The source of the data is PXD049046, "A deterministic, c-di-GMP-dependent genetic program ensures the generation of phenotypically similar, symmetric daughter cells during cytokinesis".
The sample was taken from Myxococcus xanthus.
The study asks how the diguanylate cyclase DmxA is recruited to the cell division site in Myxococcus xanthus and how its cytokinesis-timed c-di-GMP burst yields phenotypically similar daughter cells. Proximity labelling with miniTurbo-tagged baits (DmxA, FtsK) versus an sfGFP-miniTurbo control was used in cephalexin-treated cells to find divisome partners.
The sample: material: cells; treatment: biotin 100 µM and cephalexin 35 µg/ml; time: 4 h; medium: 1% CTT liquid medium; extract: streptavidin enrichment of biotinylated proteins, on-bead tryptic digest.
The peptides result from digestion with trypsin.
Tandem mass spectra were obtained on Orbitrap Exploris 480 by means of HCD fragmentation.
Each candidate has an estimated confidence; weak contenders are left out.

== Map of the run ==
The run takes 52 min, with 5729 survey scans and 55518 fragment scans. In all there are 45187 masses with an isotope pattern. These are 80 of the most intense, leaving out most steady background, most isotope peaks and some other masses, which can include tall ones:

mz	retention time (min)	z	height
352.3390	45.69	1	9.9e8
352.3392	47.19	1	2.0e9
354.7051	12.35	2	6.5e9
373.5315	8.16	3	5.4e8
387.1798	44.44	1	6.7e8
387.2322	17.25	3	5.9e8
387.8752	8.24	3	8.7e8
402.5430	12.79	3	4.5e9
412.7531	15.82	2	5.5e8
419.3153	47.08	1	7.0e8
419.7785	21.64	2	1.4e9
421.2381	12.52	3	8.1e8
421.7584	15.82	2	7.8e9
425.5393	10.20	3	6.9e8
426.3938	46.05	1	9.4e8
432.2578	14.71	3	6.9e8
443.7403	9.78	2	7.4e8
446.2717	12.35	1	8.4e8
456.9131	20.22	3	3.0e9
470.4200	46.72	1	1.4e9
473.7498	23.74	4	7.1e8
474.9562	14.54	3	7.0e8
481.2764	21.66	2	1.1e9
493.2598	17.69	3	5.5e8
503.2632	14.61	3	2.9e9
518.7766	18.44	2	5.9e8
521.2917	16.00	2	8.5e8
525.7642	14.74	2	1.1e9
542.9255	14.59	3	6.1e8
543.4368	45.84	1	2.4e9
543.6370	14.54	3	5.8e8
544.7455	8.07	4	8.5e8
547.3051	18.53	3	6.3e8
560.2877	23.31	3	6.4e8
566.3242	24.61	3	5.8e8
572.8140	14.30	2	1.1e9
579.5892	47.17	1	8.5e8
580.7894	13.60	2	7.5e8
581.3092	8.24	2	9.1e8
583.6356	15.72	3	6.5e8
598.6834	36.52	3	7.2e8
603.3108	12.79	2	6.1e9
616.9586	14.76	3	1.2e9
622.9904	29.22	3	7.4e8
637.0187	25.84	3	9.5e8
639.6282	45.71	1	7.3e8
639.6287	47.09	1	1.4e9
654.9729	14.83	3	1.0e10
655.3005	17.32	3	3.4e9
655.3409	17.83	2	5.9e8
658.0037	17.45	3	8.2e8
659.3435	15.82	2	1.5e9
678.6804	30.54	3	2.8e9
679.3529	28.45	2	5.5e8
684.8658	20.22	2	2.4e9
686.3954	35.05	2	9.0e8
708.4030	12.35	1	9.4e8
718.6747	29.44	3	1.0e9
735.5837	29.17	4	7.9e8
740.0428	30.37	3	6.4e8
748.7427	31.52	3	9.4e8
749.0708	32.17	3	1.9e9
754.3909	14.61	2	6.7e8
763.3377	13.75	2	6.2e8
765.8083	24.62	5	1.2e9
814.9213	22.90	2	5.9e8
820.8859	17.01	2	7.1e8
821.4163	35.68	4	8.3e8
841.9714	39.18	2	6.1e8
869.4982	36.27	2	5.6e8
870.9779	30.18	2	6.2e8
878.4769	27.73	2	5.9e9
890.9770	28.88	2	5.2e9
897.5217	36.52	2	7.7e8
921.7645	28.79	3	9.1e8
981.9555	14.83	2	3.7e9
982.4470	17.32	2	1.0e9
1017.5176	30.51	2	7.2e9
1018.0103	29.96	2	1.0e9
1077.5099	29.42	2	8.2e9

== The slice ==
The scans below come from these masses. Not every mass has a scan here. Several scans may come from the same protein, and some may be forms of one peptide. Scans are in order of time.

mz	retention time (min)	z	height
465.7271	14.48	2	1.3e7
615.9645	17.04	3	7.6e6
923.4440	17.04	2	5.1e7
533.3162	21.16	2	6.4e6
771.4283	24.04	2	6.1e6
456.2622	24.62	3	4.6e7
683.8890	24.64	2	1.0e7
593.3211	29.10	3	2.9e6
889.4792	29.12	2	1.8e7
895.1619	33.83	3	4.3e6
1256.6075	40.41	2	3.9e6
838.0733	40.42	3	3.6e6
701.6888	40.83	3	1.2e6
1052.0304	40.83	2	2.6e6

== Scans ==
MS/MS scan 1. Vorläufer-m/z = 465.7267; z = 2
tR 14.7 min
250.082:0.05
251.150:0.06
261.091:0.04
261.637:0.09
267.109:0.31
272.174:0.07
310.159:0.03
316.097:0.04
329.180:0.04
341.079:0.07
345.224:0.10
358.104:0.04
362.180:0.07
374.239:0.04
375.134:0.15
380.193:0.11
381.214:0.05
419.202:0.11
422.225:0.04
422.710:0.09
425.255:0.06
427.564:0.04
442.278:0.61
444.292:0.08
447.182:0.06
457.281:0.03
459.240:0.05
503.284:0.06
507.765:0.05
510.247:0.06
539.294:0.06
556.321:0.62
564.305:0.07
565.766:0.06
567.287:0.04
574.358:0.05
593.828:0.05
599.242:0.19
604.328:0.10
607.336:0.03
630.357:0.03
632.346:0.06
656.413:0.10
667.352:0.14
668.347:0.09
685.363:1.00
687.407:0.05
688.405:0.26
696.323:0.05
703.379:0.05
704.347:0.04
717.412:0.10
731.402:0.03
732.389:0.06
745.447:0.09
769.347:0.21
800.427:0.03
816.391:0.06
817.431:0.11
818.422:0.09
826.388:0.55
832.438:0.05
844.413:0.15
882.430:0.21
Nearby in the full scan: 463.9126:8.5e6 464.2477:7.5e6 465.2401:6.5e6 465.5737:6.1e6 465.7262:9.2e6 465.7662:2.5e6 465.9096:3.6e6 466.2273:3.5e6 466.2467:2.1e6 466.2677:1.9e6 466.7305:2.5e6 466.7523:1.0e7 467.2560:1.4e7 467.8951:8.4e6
Peak assignments: y(3) 345.224, y(4) 442.278, y(5) 556.321, y(6) 685.363, b(3) 375.134, y(4)-NH3 425.255, y(5)-NH3 539.294, y(6)-H2O 667.352, b(3)-NH3 358.104
Suggested sequence: NMENPLGR
Match probability: 99%
Source protein: Carbonic anhydrase (MXAN_0617, Q1DEN8)

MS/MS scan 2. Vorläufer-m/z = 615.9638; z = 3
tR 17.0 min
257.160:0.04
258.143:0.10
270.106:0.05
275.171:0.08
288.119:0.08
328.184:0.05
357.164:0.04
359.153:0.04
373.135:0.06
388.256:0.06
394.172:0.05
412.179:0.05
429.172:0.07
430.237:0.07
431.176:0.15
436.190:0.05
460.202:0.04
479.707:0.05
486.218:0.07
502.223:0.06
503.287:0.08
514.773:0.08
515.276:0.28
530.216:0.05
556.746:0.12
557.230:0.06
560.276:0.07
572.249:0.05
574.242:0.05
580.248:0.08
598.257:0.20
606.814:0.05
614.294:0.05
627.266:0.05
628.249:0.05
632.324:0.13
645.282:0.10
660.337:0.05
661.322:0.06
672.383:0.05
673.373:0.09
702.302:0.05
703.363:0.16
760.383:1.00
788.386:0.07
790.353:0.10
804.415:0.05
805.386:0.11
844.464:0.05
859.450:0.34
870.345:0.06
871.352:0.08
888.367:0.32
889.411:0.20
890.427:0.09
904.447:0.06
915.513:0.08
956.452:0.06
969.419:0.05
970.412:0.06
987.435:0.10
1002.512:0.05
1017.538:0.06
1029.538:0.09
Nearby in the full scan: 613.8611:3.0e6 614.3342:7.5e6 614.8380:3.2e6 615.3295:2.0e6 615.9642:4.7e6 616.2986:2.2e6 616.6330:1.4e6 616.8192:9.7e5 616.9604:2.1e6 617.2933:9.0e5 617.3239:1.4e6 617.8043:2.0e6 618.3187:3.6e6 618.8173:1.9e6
Peak assignments: y(2) 275.171, y(3) 388.256, y(4) 503.287, y(5) 632.324, y(6) 703.363, y(7) 760.383, y(8) 859.450, b(3) 288.119, b(4) 359.153, b(5) 460.202, b(6) 574.242, b(7) 645.282, b(8) 702.302, b(10) 888.367, b(11) 987.435, y(2)-H2O 257.160, y(2)-NH3 258.143, b(3)-H2O 270.106, b(7)-H2O 627.266, b(7)-NH3 628.249, b(10)-NH3 871.352, b(11)-H2O 969.419, b(11)-NH3 970.412, internal-GAED 373.135, internal-EDLQ 486.218
Suggested sequence: ATDATNAGADVVGAEDLQK
Match probability: 99%
Source protein: Large ribosomal subunit protein uL1 (rplA, Q1D7U6)

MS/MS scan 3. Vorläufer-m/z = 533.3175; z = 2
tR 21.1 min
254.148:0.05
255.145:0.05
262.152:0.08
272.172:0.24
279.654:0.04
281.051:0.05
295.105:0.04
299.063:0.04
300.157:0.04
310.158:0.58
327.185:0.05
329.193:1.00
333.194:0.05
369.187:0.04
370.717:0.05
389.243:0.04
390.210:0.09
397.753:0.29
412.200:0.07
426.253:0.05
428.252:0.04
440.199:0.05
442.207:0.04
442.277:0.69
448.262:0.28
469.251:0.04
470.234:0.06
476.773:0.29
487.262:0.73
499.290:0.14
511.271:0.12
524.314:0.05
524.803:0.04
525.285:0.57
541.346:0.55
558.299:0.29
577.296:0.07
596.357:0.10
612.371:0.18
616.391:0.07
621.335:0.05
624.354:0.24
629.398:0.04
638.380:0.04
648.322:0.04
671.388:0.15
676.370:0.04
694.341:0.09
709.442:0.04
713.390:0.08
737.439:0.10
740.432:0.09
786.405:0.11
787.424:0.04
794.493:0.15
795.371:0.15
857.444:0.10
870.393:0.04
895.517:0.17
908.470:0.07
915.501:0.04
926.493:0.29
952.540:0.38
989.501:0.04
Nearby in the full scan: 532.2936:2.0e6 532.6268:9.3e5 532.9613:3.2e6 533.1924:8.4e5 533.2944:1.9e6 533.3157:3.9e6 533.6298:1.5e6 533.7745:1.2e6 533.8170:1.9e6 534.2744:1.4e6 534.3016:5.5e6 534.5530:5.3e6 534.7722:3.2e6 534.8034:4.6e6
Peak assignments: y(2) 272.172, y(3) 329.193, y(4) 442.277, y(5) 541.346, y(6) 895.517, y(6)++ 448.262, y(7) 952.540, y(7)++ 476.773, b(3) 525.285, b(4) 624.354, b(5) 737.439, y(2)-NH3 255.145, a(4) 596.357, a(5) 709.442, p-H2O++ 524.314, p-NH3++ 524.803, internal-GK[+226.0776] 412.200, internal-GK[+226.0776]V 511.271
Suggested sequence: LGK[+226.0776]VLGPR
Match probability: 90%
Source protein: Large ribosomal subunit protein uL1 (rplA, Q1D7U6)

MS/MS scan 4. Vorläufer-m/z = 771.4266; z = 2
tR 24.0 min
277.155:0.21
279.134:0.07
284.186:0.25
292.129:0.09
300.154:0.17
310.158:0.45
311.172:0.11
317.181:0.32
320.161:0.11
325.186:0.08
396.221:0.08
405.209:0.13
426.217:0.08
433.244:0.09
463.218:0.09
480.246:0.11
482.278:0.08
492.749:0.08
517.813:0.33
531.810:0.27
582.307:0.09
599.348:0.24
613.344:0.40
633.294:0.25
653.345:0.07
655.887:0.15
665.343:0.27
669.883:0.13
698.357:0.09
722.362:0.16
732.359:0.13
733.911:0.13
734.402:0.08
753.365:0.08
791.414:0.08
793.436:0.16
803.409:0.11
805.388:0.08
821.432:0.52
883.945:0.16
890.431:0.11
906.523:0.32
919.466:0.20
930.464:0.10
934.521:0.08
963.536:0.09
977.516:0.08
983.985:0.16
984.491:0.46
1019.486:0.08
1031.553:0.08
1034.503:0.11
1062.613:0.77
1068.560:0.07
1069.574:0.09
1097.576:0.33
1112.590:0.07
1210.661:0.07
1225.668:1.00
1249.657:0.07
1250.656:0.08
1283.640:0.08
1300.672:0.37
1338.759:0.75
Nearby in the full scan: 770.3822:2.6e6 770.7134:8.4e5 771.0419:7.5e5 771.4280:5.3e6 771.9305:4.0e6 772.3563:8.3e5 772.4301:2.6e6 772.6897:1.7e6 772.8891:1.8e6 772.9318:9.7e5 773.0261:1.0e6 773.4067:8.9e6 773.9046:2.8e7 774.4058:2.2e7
Peak assignments: y(3) 317.181, y(4) 480.246, y(11) 1300.672, b(7) 906.523, b(8) 963.536, b(8)++ 482.278, b(9) 1062.613, b(9)++ 531.810, b(10) 1225.668, b(10)++ 613.344, b(11) 1338.759, b(11)++ 669.883, b(12)++ 733.911, y(3)-NH3 300.154, y(4)-NH3 463.218, y(11)-NH3 1283.640, internal-YL 277.155, internal-PAAA 311.172, internal-GVY 320.161, internal-AK[+226.0776] 426.217, internal-GVYL 433.244, internal-AK[+226.0776]GV 582.307, internal-PAAAK[+226.0776] 665.343, internal-PAAAK[+226.0776]G 722.362
Suggested sequence: LKPAAAK[+226.0776]GVYLQG
Match probability: 90%
Source protein: Large ribosomal subunit protein uL1 (rplA, Q1D7U6)

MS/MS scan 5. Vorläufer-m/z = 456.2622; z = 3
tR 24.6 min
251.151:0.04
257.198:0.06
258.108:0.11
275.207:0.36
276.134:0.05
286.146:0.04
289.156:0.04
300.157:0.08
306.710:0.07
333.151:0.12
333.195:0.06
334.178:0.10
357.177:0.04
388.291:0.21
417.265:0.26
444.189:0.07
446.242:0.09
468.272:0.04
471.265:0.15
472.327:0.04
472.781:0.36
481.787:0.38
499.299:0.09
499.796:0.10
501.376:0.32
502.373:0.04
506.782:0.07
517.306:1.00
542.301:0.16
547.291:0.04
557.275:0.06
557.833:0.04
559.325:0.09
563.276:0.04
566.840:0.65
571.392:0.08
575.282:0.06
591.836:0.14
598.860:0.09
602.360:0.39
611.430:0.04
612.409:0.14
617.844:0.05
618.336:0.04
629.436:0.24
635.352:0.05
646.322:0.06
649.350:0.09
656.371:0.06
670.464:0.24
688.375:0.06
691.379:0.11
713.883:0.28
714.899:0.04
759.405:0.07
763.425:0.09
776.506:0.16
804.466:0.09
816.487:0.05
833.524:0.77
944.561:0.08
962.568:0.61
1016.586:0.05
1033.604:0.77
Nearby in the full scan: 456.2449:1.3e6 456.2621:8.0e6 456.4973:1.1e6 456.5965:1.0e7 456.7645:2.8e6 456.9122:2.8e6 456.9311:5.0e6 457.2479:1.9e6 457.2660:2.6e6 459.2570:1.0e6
Peak assignments: y(2) 275.207, y(3) 388.291, y(4) 501.376, y(5) 629.436, y(6) 776.506, y(7) 833.524, y(7)++ 417.265, y(8) 962.568, y(8)++ 481.787, y(9) 1033.604, y(9)++ 517.306, y(10)++ 566.840, y(11)++ 602.360, b(3) 334.178, y(2)-H2O 257.198, y(5)-NH3 612.409, y(5)-NH3++ 306.710, y(8)-H2O 944.561, y(8)-H2O++ 472.781, y(9)-NH3 1016.586, y(10)-H2O++ 557.833, internal-AEG 258.108, internal-FQ 276.134, internal-VAE 300.157, internal-VAEG 357.177, internal-GFQL 446.242
Suggested sequence: YAVAEGFQLLKK
Match probability: 99%
Source protein: Large ribosomal subunit protein uL1 (rplA, Q1D7U6)

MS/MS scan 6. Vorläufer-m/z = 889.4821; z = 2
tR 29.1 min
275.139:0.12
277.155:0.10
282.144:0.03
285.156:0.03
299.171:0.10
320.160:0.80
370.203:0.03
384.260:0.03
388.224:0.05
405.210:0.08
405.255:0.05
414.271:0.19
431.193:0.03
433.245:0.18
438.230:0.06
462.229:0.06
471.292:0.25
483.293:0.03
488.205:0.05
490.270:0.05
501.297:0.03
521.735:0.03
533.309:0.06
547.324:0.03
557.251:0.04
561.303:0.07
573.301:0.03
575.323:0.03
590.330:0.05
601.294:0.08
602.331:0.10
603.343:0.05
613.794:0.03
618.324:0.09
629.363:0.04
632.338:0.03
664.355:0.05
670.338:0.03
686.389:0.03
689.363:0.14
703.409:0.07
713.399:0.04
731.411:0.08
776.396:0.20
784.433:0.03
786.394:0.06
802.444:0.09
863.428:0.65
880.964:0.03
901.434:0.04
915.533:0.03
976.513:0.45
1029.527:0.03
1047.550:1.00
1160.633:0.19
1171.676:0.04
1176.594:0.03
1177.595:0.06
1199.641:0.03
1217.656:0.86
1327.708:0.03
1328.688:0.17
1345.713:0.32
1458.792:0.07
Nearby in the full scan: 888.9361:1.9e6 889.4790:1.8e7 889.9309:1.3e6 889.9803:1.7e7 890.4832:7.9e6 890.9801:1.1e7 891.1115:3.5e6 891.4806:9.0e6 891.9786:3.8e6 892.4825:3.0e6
Peak assignments: y(4) 414.271, y(5) 471.292, y(6) 602.331, y(7) 689.363, y(8) 776.396, y(9) 863.428, y(10) 976.513, y(11) 1047.550, y(12) 1160.633, y(13) 1217.656, y(14) 1345.713, y(15) 1458.792, b(3) 320.160, b(4) 433.245, b(5) 561.303, b(6) 618.324, b(7) 731.411, b(8) 802.444, b(9) 915.533, y(13)-H2O 1199.641, y(14)-H2O 1327.708, y(14)-NH3 1328.688, y(14)-H2O++ 664.355, b(6)-NH3 601.294, b(7)-H2O 713.399, b(8)-H2O 784.433, a(5) 533.309, a(6) 590.330, a(7) 703.409, p-NH3++ 880.964, internal-YL 277.155, internal-LQG 299.171, internal-YLQ 405.210
Suggested sequence: GVYLQGIAISSSMGPGIK
Match probability: 99%
Source protein: Large ribosomal subunit protein uL1 (rplA, Q1D7U6)

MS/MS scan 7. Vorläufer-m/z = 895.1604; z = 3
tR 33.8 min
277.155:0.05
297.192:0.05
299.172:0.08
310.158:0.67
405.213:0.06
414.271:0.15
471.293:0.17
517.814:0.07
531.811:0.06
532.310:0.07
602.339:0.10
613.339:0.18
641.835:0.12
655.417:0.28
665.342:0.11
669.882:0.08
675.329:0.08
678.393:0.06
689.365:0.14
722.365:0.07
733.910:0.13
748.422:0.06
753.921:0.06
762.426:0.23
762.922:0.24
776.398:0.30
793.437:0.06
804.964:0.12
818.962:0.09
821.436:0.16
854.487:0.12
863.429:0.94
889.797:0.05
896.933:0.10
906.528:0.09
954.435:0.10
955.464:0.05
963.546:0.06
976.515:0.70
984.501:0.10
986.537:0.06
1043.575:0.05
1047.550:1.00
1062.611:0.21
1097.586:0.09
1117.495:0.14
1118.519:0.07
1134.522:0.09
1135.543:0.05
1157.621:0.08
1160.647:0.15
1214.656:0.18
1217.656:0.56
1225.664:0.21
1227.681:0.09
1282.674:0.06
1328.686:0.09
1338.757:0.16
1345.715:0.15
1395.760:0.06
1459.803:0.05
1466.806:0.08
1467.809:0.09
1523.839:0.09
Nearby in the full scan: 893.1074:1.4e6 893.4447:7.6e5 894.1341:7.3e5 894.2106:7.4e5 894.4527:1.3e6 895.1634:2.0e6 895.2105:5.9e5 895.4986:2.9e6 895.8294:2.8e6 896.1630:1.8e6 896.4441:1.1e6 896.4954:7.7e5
Compared with scan 4, the neutral mass is about 1141.62 Da heavier. Recurring here: that scan's b(8), b(9), b(9)++, b(10), b(10)++, b(11), b(11)++ and b(12)++.
Peak assignments: y(4) 414.271, y(5) 471.293, y(6) 602.339, y(7) 689.365, y(8) 776.398, y(9) 863.429, y(10) 976.515, y(11) 1047.550, y(12) 1160.647, y(13) 1217.656, y(14) 1345.715, b(7) 906.528, b(8) 963.546, b(9) 1062.611, b(9)++ 531.811, b(10) 1225.664, b(10)++ 613.339, b(11) 1338.757, b(11)++ 669.882, b(12) 1466.806, b(12)++ 733.910, b(13) 1523.839, b(13)++ 762.426, b(14)++ 818.962, b(15)++ 854.487, y(14)-NH3 1328.686, b(13)-NH3++ 753.921, internal-YL 277.155, internal-KPA 297.192, internal-LQG 299.172, internal-YLQ 405.213, internal-PAAAK[+226.0776] 665.342, internal-PAAAK[+226.0776]G 722.365, b(9)++ 13C 532.310, b(13)++ 13C 762.922, b(12) 13C 1467.809
Suggested sequence: LKPAAAK[+226.0776]GVYLQGIAISSSMGPGIK
Match probability: 75%
Alternatives: LK[+226.0776]PAAAKGVYLQGIAISSSMGPGIK (confidence 15%)
Source protein: Large ribosomal subunit protein uL1 (rplA, Q1D7U6)

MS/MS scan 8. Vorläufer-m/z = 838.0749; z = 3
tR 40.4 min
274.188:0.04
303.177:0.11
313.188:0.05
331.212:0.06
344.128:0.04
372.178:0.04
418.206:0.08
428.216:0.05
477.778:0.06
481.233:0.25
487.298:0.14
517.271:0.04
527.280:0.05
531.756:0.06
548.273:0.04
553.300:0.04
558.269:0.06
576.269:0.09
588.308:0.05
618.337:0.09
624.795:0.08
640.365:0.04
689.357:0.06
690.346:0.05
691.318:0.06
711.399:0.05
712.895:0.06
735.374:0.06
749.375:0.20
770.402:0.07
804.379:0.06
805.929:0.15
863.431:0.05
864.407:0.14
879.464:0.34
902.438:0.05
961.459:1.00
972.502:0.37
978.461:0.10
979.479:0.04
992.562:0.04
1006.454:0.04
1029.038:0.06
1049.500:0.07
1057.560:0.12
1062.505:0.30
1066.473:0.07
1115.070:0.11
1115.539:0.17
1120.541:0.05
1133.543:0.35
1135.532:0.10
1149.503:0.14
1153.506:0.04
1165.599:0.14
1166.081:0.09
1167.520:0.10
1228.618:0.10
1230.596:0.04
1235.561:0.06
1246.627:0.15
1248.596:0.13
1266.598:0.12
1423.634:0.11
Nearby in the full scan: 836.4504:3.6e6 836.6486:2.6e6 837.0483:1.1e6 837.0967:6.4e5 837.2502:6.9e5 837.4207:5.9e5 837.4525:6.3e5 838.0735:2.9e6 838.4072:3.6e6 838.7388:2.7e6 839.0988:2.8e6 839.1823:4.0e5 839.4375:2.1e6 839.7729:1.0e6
Peak assignments: y(3) 331.212, y(5) 487.298, y(6) 618.337, y(7) 749.375, y(8) 864.407, y(9) 961.459, y(9)++ 481.233, y(10) 1062.505, y(10)++ 531.756, y(11) 1133.543, y(12) 1246.627, y(21)++ 1135.532, b(3) 372.178, b(5) 576.269, b(6) 689.357, b(7) 804.379, b(9) 1066.473, b(10) 1167.520, b(11) 1266.598, y(11)-H2O 1115.539, y(11)-H2O++ 558.269, y(12)-H2O 1228.618, b(10)-H2O 1149.503, a(5) 548.273, internal-PDM 344.128
Suggested sequence: IEEGFLDFDTVIATPDMMGVVGR
Match probability: 99%
Source protein: Large ribosomal subunit protein uL1 (rplA, Q1D7U6)
Probable co-eluting peptide: NVVDVLAPALVGMDAADQFAVDQR/3 at m/z 838.76, with y(2) 303.177, b(3) 313.188, y(3) 418.206, b(4) 428.216, y(4) 517.271, b(5) 527.280, y(5) 588.308, b(6) 640.365, b(7) 711.399, y(6) 735.374, y(7) 863.431, y(8) 978.461, y(9) 1049.500, y(10) 1120.541, y(11) 1235.561, y(13) 1423.634

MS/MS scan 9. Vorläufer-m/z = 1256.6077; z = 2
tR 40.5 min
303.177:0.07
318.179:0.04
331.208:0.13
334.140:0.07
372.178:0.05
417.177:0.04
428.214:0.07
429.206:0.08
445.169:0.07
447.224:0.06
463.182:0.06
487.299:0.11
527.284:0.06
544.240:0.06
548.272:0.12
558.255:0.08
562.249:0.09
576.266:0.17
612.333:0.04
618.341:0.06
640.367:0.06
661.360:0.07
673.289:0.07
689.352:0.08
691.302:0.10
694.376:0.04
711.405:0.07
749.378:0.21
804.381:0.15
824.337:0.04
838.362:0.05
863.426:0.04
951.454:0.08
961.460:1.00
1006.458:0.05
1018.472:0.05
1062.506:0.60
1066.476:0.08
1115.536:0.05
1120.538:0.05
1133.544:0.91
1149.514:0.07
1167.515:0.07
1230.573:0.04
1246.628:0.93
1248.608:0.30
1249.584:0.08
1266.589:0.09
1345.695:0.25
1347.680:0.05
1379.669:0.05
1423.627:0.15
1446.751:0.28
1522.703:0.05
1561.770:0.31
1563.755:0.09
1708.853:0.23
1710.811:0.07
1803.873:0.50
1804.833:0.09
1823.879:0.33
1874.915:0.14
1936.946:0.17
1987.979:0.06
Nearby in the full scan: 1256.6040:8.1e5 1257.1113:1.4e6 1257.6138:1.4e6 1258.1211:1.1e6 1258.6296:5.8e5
The same neutral mass as scan 8, at another charge and at about the same time. The peaks in common include scan 8's y(3), y(5), y(6), y(7), y(9), y(10), y(11) and y(12).
Peak assignments: y(3) 331.208, y(5) 487.299, y(6) 618.341, y(7) 749.378, y(9) 961.460, y(10) 1062.506, y(11) 1133.544, y(12) 1246.628, y(13) 1345.695, y(14) 1446.751, y(15) 1561.770, y(16) 1708.853, y(17) 1823.879, y(18) 1936.946, b(3) 372.178, b(5) 576.266, b(6) 689.352, b(7) 804.381, b(8) 951.454, b(9) 1066.476, b(10) 1167.515, b(11) 1266.589, b(12) 1379.669, y(11)-H2O 1115.536, b(5)-H2O 558.255, b(10)-H2O 1149.514, a(5) 548.272, a(6) 661.360, internal-GFL 318.179, internal-EGF 334.140, internal-EGFL 447.224, internal-EEGF 463.182
Suggested sequence: IEEGFLDFDTVIATPDMMGVVGR
Match probability: 99%
Source protein: Large ribosomal subunit protein uL1 (rplA, Q1D7U6)

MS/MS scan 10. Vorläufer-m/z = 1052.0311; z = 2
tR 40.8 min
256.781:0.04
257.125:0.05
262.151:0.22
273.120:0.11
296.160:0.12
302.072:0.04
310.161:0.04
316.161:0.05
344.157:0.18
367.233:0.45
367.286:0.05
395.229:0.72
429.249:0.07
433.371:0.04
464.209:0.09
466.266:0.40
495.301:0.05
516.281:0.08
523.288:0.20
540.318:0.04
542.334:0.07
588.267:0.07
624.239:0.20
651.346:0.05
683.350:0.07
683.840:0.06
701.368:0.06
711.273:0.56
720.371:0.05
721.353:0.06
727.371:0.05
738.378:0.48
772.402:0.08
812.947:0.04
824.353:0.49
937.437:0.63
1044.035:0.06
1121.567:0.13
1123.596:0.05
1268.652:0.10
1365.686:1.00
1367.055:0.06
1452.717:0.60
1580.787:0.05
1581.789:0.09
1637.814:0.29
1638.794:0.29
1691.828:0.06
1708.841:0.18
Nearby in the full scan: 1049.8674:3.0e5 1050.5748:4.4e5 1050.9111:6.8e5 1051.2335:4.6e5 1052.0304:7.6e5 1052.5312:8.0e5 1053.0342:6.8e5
Peak assignments: y(2) 262.151, y(4) 464.209, y(5) 624.239, y(6) 711.273, y(7) 824.353, y(8) 937.437, y(10) 1121.567, y(12) 1365.686, y(12)++ 683.350, y(13) 1452.717, y(14) 1580.787, y(15) 1637.814, y(16) 1708.841, b(3) 296.160, b(4) 395.229, b(5) 466.266, b(6) 523.288, b(7) 651.346, b(8) 738.378, y(16)-NH3 1691.828, b(8)-H2O 720.371, b(8)-NH3 721.353, a(4) 367.233, internal-AGQ 257.125, internal-GQS 273.120, internal-AGQS 344.157, internal-PFAI 429.249, internal-PFAII 542.334, y(14) 13C 1581.789
Suggested sequence: [-17.0265]-QALVAGQSPFAIILSC[+57.0215]SDSR
Match probability: 99%
Source protein: Carbonic anhydrase (MXAN_0617, Q1DEN8)

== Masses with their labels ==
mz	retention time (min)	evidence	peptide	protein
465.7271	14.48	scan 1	NMENPLGR	Carbonic anhydrase (Q1DEN8)
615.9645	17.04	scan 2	ATDATNAGADVVGAEDLQK	rplA
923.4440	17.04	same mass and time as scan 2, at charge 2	ATDATNAGADVVGAEDLQK	rplA
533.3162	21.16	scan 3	LGK[+226.0776]VLGPR	rplA
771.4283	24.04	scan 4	LKPAAAK[+226.0776]GVYLQG	rplA
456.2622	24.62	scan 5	YAVAEGFQLLKK	rplA
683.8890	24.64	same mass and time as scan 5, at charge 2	YAVAEGFQLLKK	rplA
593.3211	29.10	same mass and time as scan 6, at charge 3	GVYLQGIAISSSMGPGIK	rplA
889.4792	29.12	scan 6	GVYLQGIAISSSMGPGIK	rplA
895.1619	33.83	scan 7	LKPAAAK[+226.0776]GVYLQGIAISSSMGPGIK (site uncertain)	rplA
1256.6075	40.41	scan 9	IEEGFLDFDTVIATPDMMGVVGR	rplA
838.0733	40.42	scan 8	IEEGFLDFDTVIATPDMMGVVGR	rplA
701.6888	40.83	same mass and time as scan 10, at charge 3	[-17.0265]-QALVAGQSPFAIILSC[+57.0215]SDSR	Carbonic anhydrase (Q1DEN8)
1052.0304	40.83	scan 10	[-17.0265]-QALVAGQSPFAIILSC[+57.0215]SDSR	Carbonic anhydrase (Q1DEN8)

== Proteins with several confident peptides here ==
- Scans 1 and 10: 2 peptides of Carbonic anhydrase (MXAN_0617, Q1DEN8). These scans cover residues 31-38 and 42-61 of its 213 residues.
- Scans 2, 3, 4, 5, 6, 7, 8 and 9: 7 peptides of Large ribosomal subunit protein uL1 (rplA, Q1D7U6). These scans cover residues 21-32, 87-105, 107-137 and 202-226 of its 237 residues.